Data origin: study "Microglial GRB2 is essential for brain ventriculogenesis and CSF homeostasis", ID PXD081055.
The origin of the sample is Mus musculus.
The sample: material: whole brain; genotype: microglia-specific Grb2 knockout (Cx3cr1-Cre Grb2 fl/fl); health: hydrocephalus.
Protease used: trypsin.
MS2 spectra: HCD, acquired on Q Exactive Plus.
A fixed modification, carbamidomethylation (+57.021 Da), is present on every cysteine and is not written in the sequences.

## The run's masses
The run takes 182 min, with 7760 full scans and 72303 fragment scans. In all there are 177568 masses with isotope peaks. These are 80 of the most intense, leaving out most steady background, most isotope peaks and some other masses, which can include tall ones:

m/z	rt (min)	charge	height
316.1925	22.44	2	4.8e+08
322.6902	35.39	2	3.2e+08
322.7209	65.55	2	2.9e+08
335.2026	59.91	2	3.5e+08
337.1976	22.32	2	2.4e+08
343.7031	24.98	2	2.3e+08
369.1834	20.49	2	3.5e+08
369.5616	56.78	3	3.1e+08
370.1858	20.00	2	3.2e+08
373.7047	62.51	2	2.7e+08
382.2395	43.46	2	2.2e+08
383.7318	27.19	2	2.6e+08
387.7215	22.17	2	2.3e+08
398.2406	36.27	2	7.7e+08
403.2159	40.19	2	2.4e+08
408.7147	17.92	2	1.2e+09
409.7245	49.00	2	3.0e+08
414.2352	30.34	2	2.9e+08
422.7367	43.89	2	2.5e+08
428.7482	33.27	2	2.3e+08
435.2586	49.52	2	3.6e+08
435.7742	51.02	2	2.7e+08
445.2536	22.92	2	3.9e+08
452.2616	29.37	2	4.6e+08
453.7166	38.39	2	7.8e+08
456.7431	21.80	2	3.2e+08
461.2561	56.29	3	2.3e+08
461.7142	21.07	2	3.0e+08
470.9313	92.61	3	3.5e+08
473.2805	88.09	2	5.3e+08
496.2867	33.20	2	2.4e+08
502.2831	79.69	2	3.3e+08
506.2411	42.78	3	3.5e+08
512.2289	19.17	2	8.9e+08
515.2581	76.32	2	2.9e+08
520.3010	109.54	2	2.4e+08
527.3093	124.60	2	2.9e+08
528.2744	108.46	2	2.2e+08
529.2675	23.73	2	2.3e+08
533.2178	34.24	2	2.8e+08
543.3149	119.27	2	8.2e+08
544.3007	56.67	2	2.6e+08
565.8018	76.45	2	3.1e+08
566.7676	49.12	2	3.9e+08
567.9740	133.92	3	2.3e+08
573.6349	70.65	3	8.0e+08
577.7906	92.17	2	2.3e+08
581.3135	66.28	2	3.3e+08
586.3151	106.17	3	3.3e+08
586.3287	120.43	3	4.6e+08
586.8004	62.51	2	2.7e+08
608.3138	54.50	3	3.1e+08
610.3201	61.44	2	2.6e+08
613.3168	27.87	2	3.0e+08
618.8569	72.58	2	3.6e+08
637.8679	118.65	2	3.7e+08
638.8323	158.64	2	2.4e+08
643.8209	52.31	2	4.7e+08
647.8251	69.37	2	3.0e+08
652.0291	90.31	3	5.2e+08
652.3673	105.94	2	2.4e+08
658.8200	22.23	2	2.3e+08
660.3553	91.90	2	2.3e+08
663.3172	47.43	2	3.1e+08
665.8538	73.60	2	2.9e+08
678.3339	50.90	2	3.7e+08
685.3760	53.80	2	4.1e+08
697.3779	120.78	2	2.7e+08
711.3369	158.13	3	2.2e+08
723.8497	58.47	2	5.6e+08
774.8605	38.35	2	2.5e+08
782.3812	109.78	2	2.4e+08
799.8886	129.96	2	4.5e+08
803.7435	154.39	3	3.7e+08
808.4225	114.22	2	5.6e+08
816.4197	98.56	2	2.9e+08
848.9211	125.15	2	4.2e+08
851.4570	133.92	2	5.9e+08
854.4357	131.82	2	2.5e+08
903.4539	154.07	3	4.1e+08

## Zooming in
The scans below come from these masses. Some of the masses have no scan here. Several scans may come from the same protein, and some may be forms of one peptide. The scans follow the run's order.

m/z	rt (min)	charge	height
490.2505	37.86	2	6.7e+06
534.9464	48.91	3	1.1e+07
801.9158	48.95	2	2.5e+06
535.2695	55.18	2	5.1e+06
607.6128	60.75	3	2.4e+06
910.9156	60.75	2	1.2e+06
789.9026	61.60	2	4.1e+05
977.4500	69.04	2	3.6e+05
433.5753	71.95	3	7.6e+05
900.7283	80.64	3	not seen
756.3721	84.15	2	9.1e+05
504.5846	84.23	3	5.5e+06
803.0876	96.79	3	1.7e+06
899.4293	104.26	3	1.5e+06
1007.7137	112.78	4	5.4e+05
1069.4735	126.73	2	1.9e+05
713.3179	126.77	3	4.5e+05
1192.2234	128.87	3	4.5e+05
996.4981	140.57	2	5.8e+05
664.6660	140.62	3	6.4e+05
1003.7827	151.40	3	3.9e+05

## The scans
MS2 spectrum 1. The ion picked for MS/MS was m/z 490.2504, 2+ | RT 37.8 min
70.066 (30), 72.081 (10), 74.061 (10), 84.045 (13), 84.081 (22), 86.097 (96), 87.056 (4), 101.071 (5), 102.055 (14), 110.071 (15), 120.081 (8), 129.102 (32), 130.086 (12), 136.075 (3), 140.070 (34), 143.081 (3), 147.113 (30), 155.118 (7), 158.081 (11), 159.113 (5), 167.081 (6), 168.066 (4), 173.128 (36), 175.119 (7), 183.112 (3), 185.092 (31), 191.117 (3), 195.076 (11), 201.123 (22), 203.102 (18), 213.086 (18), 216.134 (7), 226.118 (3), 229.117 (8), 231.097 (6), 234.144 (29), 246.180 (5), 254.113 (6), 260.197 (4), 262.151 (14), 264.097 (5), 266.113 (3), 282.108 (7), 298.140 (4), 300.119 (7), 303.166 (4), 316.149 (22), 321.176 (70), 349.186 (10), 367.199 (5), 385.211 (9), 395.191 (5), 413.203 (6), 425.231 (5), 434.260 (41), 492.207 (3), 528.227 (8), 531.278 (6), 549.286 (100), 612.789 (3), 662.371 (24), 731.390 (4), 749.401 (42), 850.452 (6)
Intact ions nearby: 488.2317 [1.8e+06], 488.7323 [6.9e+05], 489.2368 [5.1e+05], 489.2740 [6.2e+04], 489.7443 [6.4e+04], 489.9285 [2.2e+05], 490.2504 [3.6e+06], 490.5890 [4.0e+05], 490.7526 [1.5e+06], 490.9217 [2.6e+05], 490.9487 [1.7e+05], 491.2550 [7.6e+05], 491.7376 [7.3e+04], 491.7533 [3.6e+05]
Peak identities: {"147.113": "y1 +K", "234.144": "y2 +S", "321.176": "y3 +S", "434.260": "y4 +I", "549.286": "y5 +D", "662.371": "y6 +L", "749.401": "y7 +S", "850.452": "y8 +T", "231.097": "b2 +ET", "129.102": "y1-H2O", "130.086": "y1-NH3", "216.134": "y2-H2O", "303.166": "y3-H2O", "531.278": "y5-H2O", "731.390": "y7-H2O", "213.086": "b2-H2O", "300.119": "b3-H2O", "413.203": "b4-H2O", "528.227": "b5-H2O", "102.055": "a1", "203.102": "a2", "173.128": "internal SL-CO", "183.112": "internal SL-H2O", "201.123": "internal SL", "229.117": "internal LD", "298.140": "internal SLD-H2O", "316.149": "internal SLD", "74.061": "imm(T)", "84.045": "imm(E-H2O)", "84.081": "imm(K-NH3)", "86.097": "imm(L/I)"}
Peptide candidates:
#1 ETSLDISSK	99%

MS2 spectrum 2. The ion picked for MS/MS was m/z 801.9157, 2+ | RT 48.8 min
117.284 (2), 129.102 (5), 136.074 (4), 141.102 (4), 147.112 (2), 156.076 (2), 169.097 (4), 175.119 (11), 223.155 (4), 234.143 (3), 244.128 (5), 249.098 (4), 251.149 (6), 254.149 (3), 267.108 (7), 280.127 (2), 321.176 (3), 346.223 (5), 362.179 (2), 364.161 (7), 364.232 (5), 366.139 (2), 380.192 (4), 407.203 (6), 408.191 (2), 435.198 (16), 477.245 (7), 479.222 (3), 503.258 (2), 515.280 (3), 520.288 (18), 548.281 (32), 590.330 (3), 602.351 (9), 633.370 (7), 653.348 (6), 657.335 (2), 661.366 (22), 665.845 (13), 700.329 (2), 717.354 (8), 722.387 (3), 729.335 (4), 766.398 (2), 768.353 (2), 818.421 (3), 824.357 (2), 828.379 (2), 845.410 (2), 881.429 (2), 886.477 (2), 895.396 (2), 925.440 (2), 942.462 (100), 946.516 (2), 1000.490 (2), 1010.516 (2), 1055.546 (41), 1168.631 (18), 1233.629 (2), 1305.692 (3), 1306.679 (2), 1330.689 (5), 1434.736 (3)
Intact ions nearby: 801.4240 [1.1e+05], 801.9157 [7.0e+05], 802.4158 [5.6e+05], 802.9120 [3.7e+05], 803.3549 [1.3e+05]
Peak identities: {"175.119": "y1 +R", "717.354": "y6", "845.410": "y7 +Q", "942.462": "y8 +P", "1055.546": "y9 +I", "1168.631": "y10 +I", "1305.692": "y11 +H", "653.348": "y11(2+)", "1434.736": "y12 +E", "766.398": "y13(2+) +P", "169.097": "b2 +AP", "435.198": "b4 +EH", "548.281": "b5 +I", "661.366": "b6 +I", "886.477": "b8 +PQ", "700.329": "y6-NH3", "828.379": "y7-NH3", "925.440": "y8-NH3", "280.127": "b3-H2O", "141.102": "a2", "407.203": "a4", "520.288": "a5", "633.370": "a6", "223.155": "internal HI-CO", "249.098": "internal EH-H2O", "251.149": "internal HI", "267.108": "internal EH", "362.179": "internal EHI-H2O", "364.161": "internal PEH", "364.232": "internal HII", "380.192": "internal EHI", "477.245": "internal PEHI", "590.330": "internal PEHII"}
Peptide candidates:
#1 APEHIIPQPTQTDR	99%

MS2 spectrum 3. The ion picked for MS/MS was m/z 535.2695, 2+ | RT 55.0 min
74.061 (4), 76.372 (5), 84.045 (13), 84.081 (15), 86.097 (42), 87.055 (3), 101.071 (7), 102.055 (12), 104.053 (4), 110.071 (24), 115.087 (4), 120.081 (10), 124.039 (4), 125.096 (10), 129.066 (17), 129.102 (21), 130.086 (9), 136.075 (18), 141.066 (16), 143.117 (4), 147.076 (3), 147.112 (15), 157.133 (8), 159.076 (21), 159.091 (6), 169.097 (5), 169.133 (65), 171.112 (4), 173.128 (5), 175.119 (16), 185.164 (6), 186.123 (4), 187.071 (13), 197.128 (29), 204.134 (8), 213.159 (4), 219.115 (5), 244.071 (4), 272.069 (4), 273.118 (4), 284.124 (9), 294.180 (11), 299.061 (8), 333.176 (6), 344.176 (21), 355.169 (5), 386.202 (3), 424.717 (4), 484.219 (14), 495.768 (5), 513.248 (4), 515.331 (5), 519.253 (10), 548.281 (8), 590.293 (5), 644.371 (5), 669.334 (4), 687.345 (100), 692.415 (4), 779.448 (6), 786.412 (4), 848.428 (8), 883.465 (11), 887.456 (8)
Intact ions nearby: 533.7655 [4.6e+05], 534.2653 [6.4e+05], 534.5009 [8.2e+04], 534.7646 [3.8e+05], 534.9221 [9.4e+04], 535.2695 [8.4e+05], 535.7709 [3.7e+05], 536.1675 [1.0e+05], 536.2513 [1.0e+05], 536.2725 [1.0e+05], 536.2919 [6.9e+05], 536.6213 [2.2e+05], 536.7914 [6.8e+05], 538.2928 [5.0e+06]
Peak identities: {"147.112": "y1 +K", "204.134": "y2 +G", "333.176": "y3 +E", "519.253": "y4 +W", "590.293": "y5 +A", "687.345": "y6 +P", "344.176": "y6(2+)", "786.412": "y7 +V", "883.465": "y8 +P", "187.071": "b2 +GE", "284.124": "b3 +P", "129.102": "y1-H2O", "130.086": "y1-NH3", "186.123": "y2-H2O", "669.334": "y6-H2O", "159.076": "a2", "294.180": "internal PVP", "484.219": "internal PAWE", "84.045": "imm(E-H2O)", "84.081": "imm(K-NH3)", "102.055": "imm(E)", "159.091": "imm(W)"}
Peptide candidates:
#1 GEPVPAWEGK	99%

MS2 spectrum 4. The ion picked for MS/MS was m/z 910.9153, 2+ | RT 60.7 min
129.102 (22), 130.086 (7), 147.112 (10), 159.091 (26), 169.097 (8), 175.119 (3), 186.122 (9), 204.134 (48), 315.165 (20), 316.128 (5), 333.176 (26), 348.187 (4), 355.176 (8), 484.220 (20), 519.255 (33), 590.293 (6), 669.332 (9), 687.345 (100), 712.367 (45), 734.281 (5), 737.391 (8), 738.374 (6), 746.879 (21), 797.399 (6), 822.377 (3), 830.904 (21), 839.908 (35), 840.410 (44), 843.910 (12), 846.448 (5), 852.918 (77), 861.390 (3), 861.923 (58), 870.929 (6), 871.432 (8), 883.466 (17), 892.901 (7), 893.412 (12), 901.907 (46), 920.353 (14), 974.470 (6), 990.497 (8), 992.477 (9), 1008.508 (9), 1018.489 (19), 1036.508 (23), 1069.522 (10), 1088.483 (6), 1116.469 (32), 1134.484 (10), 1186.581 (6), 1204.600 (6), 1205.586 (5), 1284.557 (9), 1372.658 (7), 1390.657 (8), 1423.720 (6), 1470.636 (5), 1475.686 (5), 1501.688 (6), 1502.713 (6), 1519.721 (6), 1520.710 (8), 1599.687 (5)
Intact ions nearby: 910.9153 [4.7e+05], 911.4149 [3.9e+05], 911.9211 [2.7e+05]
Against scan 3, this peptide measures about 751.29 Da heavier. The peaks in common include that scan's y1, y2, y3, y4, y5, y6 and y8.
Peak identities: {"147.112": "y1 +K", "204.134": "y2 +G", "333.176": "y3 +E", "519.255": "y4 +W", "590.293": "y5 +A", "687.345": "y6 +P", "883.466": "y8 +PV", "1069.522": "y10 +GE", "1423.720": "y13 +PTR", "712.367": "y13(2+)", "1134.484": "b10", "129.102": "y1-H2O", "130.086": "y1-NH3", "186.122": "y2-H2O", "315.165": "y3-H2O", "669.332": "y6-H2O", "746.879": "y14-H3PO4(2+)", "797.399": "y15-H3PO4(2+)", "734.281": "b6-H2O", "920.353": "b8-H2O", "1036.508": "b10-H3PO4", "1116.469": "b10-H2O", "1204.600": "b12-H3PO4", "1284.557": "b12-H2O", "1390.657": "b13-H3PO4", "1470.636": "b13-H2O", "1519.721": "b14-H3PO4", "1599.687": "b14-H2O", "861.923": "precursor-H3PO4(2+)", "901.907": "precursor-H2O(2+)", "169.097": "internal PA", "316.128": "internal WE", "355.176": "internal PAW", "484.220": "internal PAWE", "159.091": "imm(W)"}
Peptide candidates:
#1 ETS(ph)PTRGEPVPAWEGK	98%

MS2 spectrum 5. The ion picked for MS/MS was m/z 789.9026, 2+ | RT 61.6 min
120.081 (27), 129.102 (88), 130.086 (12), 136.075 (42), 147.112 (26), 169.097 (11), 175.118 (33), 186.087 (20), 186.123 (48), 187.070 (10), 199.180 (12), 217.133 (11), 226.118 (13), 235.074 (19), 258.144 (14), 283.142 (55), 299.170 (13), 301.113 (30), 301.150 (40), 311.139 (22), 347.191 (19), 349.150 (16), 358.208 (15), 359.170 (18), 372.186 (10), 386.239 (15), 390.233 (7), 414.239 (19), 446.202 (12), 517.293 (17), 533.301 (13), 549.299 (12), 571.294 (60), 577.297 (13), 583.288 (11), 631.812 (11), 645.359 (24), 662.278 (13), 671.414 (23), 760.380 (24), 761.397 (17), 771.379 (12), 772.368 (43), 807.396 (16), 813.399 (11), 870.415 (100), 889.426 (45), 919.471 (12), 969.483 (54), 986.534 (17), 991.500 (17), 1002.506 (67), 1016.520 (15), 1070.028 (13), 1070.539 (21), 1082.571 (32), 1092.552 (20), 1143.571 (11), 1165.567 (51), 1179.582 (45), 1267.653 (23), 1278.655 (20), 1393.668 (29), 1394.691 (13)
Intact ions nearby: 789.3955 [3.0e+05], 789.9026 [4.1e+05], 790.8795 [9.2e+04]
Peak identities: {"147.112": "y1 +K", "347.191": "y3 +AE", "517.293": "y5 +GL", "645.359": "y6 +Q", "760.380": "y7 +D", "889.426": "y8 +E", "1002.506": "y9 +L", "1165.567": "y10 +Y", "583.288": "y10(2+)", "1278.655": "y11 +L", "1393.668": "y12 +D", "761.397": "y13(2+) +K", "186.123": "b2 +GK", "301.150": "b3 +D", "577.297": "b5 +LY", "129.102": "y1-H2O", "130.086": "y1-NH3", "258.144": "y2-H2O", "372.186": "y7-NH3(2+)", "169.097": "b2-NH3", "283.142": "b3-H2O", "549.299": "a5", "299.170": "internal QGL", "136.075": "imm(Y)"}
Peptide candidates:
#1 GKDLYLEDQGLAEK	99%
Likely interfering peptide: GENVSTTEVEGTLSR [z=2] - y1 175.118, b2 187.070, b3 301.113, y5 533.301, y9 991.500, y10 1092.552, y11 1179.582

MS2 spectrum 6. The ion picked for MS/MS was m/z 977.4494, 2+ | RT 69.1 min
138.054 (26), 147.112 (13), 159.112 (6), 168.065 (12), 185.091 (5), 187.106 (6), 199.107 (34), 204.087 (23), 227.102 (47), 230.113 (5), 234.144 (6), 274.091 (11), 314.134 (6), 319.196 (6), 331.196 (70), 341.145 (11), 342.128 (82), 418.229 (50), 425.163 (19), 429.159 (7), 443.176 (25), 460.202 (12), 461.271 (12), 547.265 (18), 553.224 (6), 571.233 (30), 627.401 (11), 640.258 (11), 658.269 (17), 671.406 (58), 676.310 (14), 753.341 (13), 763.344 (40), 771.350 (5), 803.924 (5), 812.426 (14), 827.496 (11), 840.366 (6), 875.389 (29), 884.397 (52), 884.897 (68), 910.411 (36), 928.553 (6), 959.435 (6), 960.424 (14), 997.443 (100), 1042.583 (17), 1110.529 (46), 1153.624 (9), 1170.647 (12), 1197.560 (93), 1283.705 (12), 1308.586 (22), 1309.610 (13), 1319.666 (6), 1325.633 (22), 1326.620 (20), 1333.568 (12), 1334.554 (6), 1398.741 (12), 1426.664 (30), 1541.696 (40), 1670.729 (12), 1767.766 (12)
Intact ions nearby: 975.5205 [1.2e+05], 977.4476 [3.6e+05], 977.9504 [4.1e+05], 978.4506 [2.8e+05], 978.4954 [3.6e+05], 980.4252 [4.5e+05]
Peak identities: {"147.112": "y1 +K", "234.144": "y2 +S", "331.196": "y3 +P", "418.229": "y4 +S", "547.265": "y5 +E", "676.310": "y6 +E", "763.344": "y7 +S", "910.411": "y8 +F", "997.443": "y9 +S", "1110.529": "y10 +L", "1197.560": "y11 +S", "1426.664": "y13 +TQ", "1541.696": "y14 +D", "771.350": "y14(2+)", "1670.729": "y15 +E", "884.397": "y16(2+) +P", "187.106": "b2 +VS", "1308.586": "y12-NH3", "875.389": "y16-H2O(2+)", "159.112": "a2", "185.091": "internal SP", "199.107": "internal PE-CO", "227.102": "internal PE", "230.113": "internal TQ", "314.134": "internal SPE", "342.128": "internal PED", "429.159": "internal SPED", "443.176": "internal PEDT", "571.233": "internal PEDTQ", "658.269": "internal PEDTQS", "884.897": "y16(2+) 13C"}
Peptide candidates:
#1 VSPEDTQSLSFSEESPSK	99%

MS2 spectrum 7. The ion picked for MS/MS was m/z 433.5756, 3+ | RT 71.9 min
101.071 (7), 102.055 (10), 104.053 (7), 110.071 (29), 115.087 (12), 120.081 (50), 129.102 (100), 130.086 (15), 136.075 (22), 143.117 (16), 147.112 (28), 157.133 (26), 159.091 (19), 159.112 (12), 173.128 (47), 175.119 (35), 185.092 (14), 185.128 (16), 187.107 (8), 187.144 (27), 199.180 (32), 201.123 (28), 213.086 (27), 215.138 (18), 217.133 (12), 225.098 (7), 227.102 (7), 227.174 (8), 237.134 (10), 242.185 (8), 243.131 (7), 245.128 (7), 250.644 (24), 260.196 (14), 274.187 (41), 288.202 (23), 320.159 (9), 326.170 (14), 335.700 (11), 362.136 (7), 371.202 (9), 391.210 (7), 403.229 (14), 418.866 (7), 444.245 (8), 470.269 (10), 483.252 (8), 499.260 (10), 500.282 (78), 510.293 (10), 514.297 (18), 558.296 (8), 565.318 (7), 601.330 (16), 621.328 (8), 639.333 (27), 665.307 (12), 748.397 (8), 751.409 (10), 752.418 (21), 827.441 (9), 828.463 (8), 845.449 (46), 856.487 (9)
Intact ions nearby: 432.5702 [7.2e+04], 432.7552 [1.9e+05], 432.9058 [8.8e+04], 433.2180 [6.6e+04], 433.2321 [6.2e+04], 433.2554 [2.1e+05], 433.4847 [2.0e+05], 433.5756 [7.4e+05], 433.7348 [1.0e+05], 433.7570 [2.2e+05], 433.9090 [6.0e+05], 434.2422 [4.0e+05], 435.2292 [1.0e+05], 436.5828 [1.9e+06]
Peak identities: {"175.119": "y1 +R", "274.187": "y2 +V", "403.229": "y3 +E", "500.282": "y4 +P", "250.644": "y4(2+)", "601.330": "y5 +T", "748.397": "y6 +F", "845.449": "y7 +P", "213.086": "b2 +PD", "326.170": "b3 +L", "483.252": "y4-NH3", "827.441": "y7-H2O", "391.210": "b7-H2O(2+)", "185.092": "a2", "102.055": "imm(E)", "120.081": "imm(F)"}
Peptide candidates:
#1 PDLKPFTPEVR	99%

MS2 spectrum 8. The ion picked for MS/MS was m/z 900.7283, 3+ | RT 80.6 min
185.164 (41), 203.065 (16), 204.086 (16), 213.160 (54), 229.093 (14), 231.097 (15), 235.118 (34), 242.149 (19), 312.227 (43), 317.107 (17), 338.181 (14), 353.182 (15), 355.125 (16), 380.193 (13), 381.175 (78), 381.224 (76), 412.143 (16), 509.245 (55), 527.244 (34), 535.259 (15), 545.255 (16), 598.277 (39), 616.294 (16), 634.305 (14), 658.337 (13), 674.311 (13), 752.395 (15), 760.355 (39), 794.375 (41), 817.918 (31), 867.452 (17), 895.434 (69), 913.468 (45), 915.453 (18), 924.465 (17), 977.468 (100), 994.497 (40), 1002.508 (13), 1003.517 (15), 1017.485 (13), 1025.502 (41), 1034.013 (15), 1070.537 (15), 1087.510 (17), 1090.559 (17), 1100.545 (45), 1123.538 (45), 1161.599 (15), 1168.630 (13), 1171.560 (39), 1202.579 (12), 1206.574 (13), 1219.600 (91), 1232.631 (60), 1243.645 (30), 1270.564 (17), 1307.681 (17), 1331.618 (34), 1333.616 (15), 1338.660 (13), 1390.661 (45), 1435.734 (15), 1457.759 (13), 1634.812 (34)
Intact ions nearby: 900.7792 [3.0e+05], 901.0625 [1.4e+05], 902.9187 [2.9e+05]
Peak identities: {"381.224": "y3 +PHK", "752.395": "y6 +EEL", "915.453": "y7 +Y", "1100.545": "y9 +GQ", "1171.560": "y10 +A", "1331.618": "y11 +C", "1025.502": "y8-H2O", "355.125": "b3-H2O", "412.143": "b4-H2O", "231.097": "a2"}
Peptide candidates:
#1 EENGSQLYTTNMCAGQYEELPHK via the M+1 peak	85%

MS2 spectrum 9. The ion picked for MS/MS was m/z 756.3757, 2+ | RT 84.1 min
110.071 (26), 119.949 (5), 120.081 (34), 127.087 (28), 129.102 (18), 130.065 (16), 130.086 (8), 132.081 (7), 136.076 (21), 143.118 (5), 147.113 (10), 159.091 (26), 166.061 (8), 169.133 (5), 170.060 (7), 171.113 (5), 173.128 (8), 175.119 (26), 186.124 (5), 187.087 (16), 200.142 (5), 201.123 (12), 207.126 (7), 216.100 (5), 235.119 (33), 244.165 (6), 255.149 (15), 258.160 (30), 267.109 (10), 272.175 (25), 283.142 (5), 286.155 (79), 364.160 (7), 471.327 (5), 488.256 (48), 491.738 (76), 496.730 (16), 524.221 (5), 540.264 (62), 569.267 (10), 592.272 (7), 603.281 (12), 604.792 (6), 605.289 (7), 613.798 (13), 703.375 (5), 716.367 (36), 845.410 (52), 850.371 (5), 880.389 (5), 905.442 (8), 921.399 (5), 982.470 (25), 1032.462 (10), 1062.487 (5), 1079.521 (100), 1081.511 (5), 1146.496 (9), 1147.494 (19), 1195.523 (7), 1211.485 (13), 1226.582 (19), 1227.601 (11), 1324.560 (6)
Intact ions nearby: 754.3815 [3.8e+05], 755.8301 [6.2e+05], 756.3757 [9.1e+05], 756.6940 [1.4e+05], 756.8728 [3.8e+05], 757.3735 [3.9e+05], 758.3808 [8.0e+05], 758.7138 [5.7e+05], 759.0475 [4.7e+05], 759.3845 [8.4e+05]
Peak identities: {"175.119": "y1 +R", "488.256": "y5", "603.281": "y6 +D", "716.367": "y7 +L", "845.410": "y8 +E", "982.470": "y9 +H", "491.738": "y9(2+)", "1079.521": "y10 +P", "540.264": "y10(2+)", "1226.582": "y11 +F", "613.798": "y11(2+)", "286.155": "b2 +VW", "1081.511": "b9", "605.289": "b10(2+) +Q", "1062.487": "y10-NH3", "604.792": "y11-H2O(2+)", "258.160": "a2", "235.119": "internal PH", "267.109": "internal HE", "364.160": "internal PHE", "592.272": "internal PHELD", "110.071": "imm(H)", "120.081": "imm(F)", "159.091": "imm(W)"}
Peptide candidates:
#1 VWFPHELDGQGAR	99%

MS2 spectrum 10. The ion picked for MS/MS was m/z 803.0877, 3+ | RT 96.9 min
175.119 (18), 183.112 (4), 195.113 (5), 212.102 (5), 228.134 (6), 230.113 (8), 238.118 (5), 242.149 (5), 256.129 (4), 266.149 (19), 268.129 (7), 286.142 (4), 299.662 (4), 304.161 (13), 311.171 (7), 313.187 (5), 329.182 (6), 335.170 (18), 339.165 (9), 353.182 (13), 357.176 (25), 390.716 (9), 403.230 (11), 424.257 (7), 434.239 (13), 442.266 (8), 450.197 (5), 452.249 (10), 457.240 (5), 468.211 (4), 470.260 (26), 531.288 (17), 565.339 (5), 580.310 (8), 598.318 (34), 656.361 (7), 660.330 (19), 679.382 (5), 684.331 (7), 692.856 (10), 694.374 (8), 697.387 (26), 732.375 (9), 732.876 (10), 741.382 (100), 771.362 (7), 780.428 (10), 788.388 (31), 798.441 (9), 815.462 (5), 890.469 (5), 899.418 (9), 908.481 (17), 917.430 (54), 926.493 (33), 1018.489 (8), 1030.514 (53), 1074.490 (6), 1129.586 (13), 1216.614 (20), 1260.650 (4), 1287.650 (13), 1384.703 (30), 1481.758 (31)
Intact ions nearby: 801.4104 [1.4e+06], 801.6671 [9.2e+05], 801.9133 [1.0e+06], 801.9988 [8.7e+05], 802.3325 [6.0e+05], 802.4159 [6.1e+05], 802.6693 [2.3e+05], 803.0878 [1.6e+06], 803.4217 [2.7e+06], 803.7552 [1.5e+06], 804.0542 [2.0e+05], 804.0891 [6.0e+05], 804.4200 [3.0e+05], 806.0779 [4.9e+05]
Peak identities: {"175.119": "y1 +R", "304.161": "y2 +E", "403.230": "y3 +V", "531.288": "y4 +Q", "266.149": "y4(2+)", "660.330": "y5 +E", "788.388": "y6 +Q", "917.430": "y7 +E", "1030.514": "y8 +L", "1129.586": "y9 +V", "1216.614": "y10 +S", "1287.650": "y11 +A", "1384.703": "y12 +P", "692.856": "y12(2+)", "1481.758": "y13 +P", "741.382": "y13(2+)", "286.142": "b3 +PST", "357.176": "b4 +A", "470.260": "b5 +I", "598.318": "b6 +Q", "697.387": "b7 +V", "798.441": "b8 +T", "926.493": "b9 +Q", "771.362": "y6-NH3", "899.418": "y7-H2O", "732.375": "y13-H2O(2+)", "732.876": "y13-NH3(2+)", "268.129": "b3-H2O", "339.165": "b4-H2O", "452.249": "b5-H2O", "580.310": "b6-H2O", "679.382": "b7-H2O", "780.428": "b8-H2O", "908.481": "b9-H2O", "1260.650": "b13-H2O", "329.182": "a4", "442.266": "a5", "195.113": "internal PP", "212.102": "internal TQ-H2O", "228.134": "internal QV", "230.113": "internal TQ", "238.118": "internal PAS-H2O", "242.149": "internal IQ", "256.129": "internal PAS", "313.187": "internal AIQ", "353.182": "internal PPAS", "457.240": "internal QVTQ"}
Peptide candidates:
#1 PSTAIQVTQPPASVLEQEQVER	99%

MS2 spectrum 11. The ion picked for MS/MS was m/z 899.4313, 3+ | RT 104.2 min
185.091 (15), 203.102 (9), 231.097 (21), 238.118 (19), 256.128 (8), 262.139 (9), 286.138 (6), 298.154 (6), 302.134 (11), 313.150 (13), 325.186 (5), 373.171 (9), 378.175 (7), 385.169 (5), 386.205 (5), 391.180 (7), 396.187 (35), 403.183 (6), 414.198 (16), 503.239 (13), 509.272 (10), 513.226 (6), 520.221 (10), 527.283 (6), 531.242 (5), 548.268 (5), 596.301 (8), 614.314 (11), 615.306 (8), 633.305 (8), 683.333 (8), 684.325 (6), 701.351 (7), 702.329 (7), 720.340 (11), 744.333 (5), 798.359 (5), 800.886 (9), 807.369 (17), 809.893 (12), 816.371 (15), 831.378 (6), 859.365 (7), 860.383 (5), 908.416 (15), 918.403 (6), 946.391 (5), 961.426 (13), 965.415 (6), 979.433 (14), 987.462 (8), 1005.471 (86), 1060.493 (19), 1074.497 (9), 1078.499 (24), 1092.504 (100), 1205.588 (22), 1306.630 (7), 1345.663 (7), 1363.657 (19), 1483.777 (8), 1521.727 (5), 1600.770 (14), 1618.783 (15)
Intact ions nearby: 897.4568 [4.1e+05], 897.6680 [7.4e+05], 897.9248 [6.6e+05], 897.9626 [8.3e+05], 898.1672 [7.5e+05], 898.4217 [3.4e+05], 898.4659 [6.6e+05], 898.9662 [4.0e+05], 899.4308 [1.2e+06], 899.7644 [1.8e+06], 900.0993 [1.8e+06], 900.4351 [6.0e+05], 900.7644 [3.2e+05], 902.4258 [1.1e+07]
Peak identities: {"262.139": "y2 +DK", "391.180": "y3 +E", "520.221": "y4 +E", "633.305": "y5 +L", "720.340": "y6 +S", "807.369": "y7 +S", "908.416": "y8 +T", "1005.471": "y9 +P", "503.239": "y9(2+)", "1092.504": "y10 +S", "1205.588": "y11 +I", "1306.630": "y12 +T", "1363.657": "y13 +G", "1521.727": "y15 +SA", "1618.783": "y16 +P", "809.893": "y16(2+)", "231.097": "b2 +TE", "302.134": "b3 +A", "403.183": "b4 +T", "531.242": "b5 +Q", "701.351": "b7 +GL", "816.371": "b8 +D", "979.433": "b9 +Y", "1078.499": "b10 +V", "373.171": "y3-H2O", "702.329": "y6-H2O", "987.462": "y9-H2O", "1074.497": "y10-H2O", "1600.770": "y16-H2O", "800.886": "y16-H2O(2+)", "385.169": "b4-H2O", "513.226": "b5-H2O", "683.333": "b7-H2O", "684.325": "b7-NH3", "798.359": "b8-H2O", "961.426": "b9-H2O", "1060.493": "b10-H2O", "203.102": "a2", "185.091": "internal PS", "238.118": "internal PSA-H2O", "256.128": "internal PSA", "286.138": "internal GLD", "313.150": "internal PSAG", "414.198": "internal QGLD", "527.283": "internal PSAGTI"}
Peptide candidates:
#1 TEATQGLDYVPSAGTISPTSSLEEDK	99%

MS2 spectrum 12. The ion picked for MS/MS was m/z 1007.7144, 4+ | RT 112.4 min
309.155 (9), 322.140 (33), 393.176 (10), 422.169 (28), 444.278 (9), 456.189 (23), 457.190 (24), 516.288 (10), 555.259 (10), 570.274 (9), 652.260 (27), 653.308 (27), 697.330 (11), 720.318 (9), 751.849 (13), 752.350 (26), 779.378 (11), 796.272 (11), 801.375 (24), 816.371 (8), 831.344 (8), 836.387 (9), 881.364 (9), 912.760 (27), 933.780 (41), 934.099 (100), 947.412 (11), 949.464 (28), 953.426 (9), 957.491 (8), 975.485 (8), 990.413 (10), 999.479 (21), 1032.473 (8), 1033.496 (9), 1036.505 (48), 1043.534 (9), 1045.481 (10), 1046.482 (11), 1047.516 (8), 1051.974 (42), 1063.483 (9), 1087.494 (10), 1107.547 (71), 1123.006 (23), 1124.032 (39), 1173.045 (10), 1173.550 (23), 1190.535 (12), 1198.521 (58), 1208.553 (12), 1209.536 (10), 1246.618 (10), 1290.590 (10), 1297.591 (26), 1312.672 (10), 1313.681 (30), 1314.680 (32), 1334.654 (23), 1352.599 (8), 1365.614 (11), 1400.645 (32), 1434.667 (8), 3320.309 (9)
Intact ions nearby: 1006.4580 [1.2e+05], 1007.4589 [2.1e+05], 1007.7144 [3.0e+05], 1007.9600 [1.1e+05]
Peak identities: {"422.169": "y3 +CDK", "652.260": "y5 +TE", "953.426": "y8 +TSI", "1198.521": "y11 +SSA", "1297.591": "y12 +V", "1434.667": "y13 +H", "1051.974": "y19(2+)", "1087.494": "y20(2+) +A", "1123.006": "y21(2+) +A", "933.780": "y26(3+)", "322.140": "b3 +TYG", "393.176": "b4 +A", "720.318": "b7 +PET", "1063.483": "b10 +ELT", "831.344": "b8-H2O", "1045.481": "b10-H2O", "1208.553": "b11-H2O", "309.155": "internal PPN", "456.189": "internal PPNM(ox)", "457.190": "internal PETE", "555.259": "internal PPNM(ox)V", "570.274": "internal PETEL", "1046.482": "b10-H2O 13C"}
Peptide candidates:
#1 TYGAPETELTYPPNM(ox)VAAPLAEEEHVSSATSITECDK via the M+3 peak	50%
#2 TYGAPETELTYPPN(deam)M(ox)VAAPLAEEEHVSSATSITECDK via the M+2 peak	40%
Either deamidation, or the instrument picked a heavier isotope.

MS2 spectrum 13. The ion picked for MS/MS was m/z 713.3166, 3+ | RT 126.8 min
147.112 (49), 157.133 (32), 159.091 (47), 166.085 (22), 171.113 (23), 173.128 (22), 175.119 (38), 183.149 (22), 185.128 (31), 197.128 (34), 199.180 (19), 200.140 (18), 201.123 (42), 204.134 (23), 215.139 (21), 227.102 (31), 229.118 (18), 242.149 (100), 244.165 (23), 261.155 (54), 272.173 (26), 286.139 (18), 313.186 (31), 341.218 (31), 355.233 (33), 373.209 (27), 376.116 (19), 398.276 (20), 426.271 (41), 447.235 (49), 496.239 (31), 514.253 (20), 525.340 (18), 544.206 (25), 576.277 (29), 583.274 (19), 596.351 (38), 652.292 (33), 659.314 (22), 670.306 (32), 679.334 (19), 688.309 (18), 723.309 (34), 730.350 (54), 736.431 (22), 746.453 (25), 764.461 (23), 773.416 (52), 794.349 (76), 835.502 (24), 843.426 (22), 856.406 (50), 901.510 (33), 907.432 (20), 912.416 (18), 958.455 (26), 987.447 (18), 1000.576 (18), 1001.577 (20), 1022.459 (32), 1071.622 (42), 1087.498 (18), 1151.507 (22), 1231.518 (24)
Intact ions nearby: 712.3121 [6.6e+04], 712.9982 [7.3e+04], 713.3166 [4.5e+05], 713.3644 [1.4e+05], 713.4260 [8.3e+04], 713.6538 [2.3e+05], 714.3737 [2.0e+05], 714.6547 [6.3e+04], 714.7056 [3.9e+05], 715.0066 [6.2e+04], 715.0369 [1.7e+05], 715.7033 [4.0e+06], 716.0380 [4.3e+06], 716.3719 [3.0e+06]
Peak identities: {"147.112": "y1 +K", "204.134": "y2 +G", "261.155": "y3 +G", "447.235": "y4 +W", "576.277": "y5 +E", "723.309": "y6 +M(ox)", "794.349": "y7 +A", "907.432": "y8 +L", "1022.459": "y9 +D", "1151.507": "y10 +E", "514.253": "b5", "688.309": "b7 +SS", "856.406": "b9 +PA", "987.447": "b10 +M", "1231.518": "b12 +ED", "659.314": "y6-CH4SO", "730.350": "y7-CH4SO", "958.455": "y9-CH4SO", "1087.498": "y10-CH4SO", "496.239": "b5-H2O", "583.274": "b6-H2O", "670.306": "b7-H2O", "286.139": "a3", "376.116": "internal MED", "544.206": "internal PAMED", "159.091": "imm(W)"}
Peptide candidates:
#1 SPESLSSPAMEDLAM(ox)EWGGK	99%

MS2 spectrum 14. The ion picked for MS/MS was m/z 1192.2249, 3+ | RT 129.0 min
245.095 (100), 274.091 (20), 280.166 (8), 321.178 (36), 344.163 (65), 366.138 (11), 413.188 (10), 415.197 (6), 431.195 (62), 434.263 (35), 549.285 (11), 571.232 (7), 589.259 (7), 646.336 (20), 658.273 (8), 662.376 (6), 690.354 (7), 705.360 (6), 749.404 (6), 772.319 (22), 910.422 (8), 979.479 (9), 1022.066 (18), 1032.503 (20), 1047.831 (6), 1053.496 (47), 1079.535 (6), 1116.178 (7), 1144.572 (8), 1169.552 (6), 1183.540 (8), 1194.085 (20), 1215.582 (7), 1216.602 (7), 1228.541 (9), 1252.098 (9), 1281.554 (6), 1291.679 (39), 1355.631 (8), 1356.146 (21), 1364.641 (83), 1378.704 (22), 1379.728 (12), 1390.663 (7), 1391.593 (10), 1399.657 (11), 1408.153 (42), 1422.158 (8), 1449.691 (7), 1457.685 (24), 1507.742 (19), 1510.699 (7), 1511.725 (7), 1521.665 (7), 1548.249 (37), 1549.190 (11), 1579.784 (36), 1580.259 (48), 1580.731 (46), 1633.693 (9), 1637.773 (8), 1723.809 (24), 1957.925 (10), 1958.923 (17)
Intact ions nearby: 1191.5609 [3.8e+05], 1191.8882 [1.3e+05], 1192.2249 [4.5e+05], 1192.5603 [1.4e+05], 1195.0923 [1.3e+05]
Peak identities: {"321.178": "y3 +SSK", "434.263": "y4 +I", "549.285": "y5 +D", "662.376": "y6 +L", "749.404": "y7 +S", "979.479": "y9 +ET", "1291.679": "y12 +PSK", "646.336": "y12(2+)", "1378.704": "y13 +S", "1507.742": "y14 +E", "1723.809": "y16 +SE", "1957.925": "y18 +SF", "1079.535": "y20(2+) +SL", "1194.085": "y22(2+) +TQ", "1364.641": "y25(2+) +PED", "1408.153": "y26(2+) +S", "1457.685": "y27(2+) +V", "1053.496": "y29(3+) +PM(ox)", "415.197": "b3 +DLW", "1355.631": "y25-H2O(2+)", "1356.146": "y25-NH3(2+)", "1399.657": "y26-NH3(2+)", "344.163": "internal PM(ox)V", "431.195": "internal PM(ox)VS", "571.232": "internal PEDTQ", "1958.923": "y18 13C"}
Peptide candidates:
#1 DLWPM(ox)VSPEDTQSLSFSEESPSKETSLDISSK via the M+2 peak	98%

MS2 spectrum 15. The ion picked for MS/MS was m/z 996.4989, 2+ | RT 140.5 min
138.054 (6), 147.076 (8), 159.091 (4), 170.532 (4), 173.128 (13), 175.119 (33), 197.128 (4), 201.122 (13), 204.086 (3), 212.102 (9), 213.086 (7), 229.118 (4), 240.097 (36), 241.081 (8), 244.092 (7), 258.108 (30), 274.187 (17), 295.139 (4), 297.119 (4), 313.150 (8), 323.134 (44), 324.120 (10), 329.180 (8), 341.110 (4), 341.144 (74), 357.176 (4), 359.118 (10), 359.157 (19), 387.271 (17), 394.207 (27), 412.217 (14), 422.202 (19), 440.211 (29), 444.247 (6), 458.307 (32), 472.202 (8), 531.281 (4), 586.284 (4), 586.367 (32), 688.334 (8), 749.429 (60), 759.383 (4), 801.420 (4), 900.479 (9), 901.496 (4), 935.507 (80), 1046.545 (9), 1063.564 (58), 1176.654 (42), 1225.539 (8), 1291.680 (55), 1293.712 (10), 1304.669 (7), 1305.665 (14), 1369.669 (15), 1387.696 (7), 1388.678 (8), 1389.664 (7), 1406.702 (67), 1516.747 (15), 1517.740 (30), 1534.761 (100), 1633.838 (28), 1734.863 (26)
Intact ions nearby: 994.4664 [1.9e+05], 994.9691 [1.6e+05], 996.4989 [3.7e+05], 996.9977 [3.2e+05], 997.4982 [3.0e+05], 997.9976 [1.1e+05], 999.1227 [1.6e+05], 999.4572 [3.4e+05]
Peak identities: {"175.119": "y1 +R", "274.187": "y2 +V", "387.271": "y3 +L", "458.307": "y4 +A", "586.367": "y5 +Q", "749.429": "y6 +Y", "935.507": "y7 +W", "1063.564": "y8 +Q", "1176.654": "y9 +L", "1291.680": "y10 +D", "1406.702": "y11 +D", "1534.761": "y12 +Q", "1633.838": "y13 +V", "1734.863": "y14 +T", "258.108": "b2 +EQ", "359.157": "b3 +T", "586.284": "b5 +VQ", "1046.545": "y8-NH3", "1388.678": "y11-H2O", "1389.664": "y11-NH3", "1516.747": "y12-H2O", "1517.740": "y12-NH3", "240.097": "b2-H2O", "241.081": "b2-NH3", "341.144": "b3-H2O", "440.211": "b4-H2O", "1225.539": "b10-H2O", "173.128": "internal TV-CO", "201.122": "internal TV", "229.118": "internal DL", "244.092": "internal QD", "329.180": "internal QTV", "357.176": "internal DLQ", "359.118": "internal QDD", "472.202": "internal QDDL", "159.091": "imm(W)"}
Peptide candidates:
#1 EQTVQDDLQWYQALVR	99%

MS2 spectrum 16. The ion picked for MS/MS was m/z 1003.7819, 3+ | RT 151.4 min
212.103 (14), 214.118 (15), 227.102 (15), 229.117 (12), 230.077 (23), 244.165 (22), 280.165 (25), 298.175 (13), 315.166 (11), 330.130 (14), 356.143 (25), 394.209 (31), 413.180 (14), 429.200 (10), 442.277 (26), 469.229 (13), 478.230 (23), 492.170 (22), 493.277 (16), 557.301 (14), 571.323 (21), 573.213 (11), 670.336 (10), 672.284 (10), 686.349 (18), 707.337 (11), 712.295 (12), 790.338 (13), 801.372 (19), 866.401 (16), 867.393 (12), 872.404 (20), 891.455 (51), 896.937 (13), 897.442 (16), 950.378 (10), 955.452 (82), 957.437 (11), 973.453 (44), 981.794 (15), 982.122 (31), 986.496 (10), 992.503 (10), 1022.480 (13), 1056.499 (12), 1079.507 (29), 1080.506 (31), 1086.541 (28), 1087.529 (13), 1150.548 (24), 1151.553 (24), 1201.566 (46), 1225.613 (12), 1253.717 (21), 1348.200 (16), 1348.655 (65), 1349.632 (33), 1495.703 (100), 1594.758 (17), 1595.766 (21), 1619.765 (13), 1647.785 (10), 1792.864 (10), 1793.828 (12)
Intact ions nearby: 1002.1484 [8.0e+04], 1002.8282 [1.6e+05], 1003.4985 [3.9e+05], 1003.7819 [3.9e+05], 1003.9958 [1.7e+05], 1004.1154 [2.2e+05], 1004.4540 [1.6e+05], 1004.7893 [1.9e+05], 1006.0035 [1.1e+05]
Peak identities: {"244.165": "y2 +PK", "801.372": "y7", "955.452": "y9 +PG", "478.230": "y9(2+)", "1056.499": "y10 +T", "230.077": "b2 +DN", "492.170": "b4 +FD", "891.455": "y9-CH4SO", "469.229": "y9-H2O(2+)", "992.503": "y10-CH4SO"}
Peptide candidates:
#1 DNFDIGEVCPWEVYDLTPGPM(ox)PSEPK via the M+1 peak	90%

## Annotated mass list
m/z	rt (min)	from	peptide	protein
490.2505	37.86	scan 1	ETSLDISSK	Map1a
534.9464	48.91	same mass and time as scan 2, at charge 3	APEHIIPQPTQTDR	Map1a
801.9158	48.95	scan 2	APEHIIPQPTQTDR	Map1a
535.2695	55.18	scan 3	GEPVPAWEGK	Map1a
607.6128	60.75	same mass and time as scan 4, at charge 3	ETS(ph)PTRGEPVPAWEGK	Map1a
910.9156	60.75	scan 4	ETS(ph)PTRGEPVPAWEGK	Map1a
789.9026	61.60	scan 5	GKDLYLEDQGLAEK	Map1a
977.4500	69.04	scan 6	VSPEDTQSLSFSEESPSK	Map1a
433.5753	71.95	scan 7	PDLKPFTPEVR	Map1a
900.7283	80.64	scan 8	EENGSQLYTTNMCAGQYEELPHK via the M+1 peak	Gpr158
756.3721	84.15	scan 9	VWFPHELDGQGAR	Map1a
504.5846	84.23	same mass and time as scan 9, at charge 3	VWFPHELDGQGAR	Map1a
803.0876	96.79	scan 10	PSTAIQVTQPPASVLEQEQVER	Map1a
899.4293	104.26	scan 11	TEATQGLDYVPSAGTISPTSSLEEDK	Map1a
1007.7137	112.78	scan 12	TYGAPETELTYPPNM(ox)VAAPLAEEEHVSSATSITECDK via the M+3 peak (uncertain)	Map1a
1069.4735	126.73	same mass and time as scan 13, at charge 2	SPESLSSPAMEDLAM(ox)EWGGK	Map1a
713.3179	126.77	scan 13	SPESLSSPAMEDLAM(ox)EWGGK	Map1a
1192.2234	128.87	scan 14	DLWPM(ox)VSPEDTQSLSFSEESPSKETSLDISSK via the M+2 peak	Map1a
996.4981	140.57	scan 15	EQTVQDDLQWYQALVR	Gpr158
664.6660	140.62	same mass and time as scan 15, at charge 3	EQTVQDDLQWYQALVR	Gpr158
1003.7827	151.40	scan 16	DNFDIGEVCPWEVYDLTPGPM(ox)PSEPK via the M+1 peak	Gpr158

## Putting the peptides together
- Scans 1, 2, 3, 4, 5, 6, 7, 9, 10, 11, 12, 13 and 14: 13 peptides of Microtubule-associated protein 1A (Map1a, Q9QYR6). These scans cover residues 462-472, 569-590, 800-836, 879-904, 1171-1202, 1310-1329, 1417-1430, 1486-1499, 1632-1647 and 1678-1690 of its 2776 residues.
- Scans 8, 15 and 16: 3 peptides of Metabotropic glycine receptor (Gpr158, Q8C419). These scans cover residues 147-162, 993-1018 and 1095-1117 of its 1200 residues.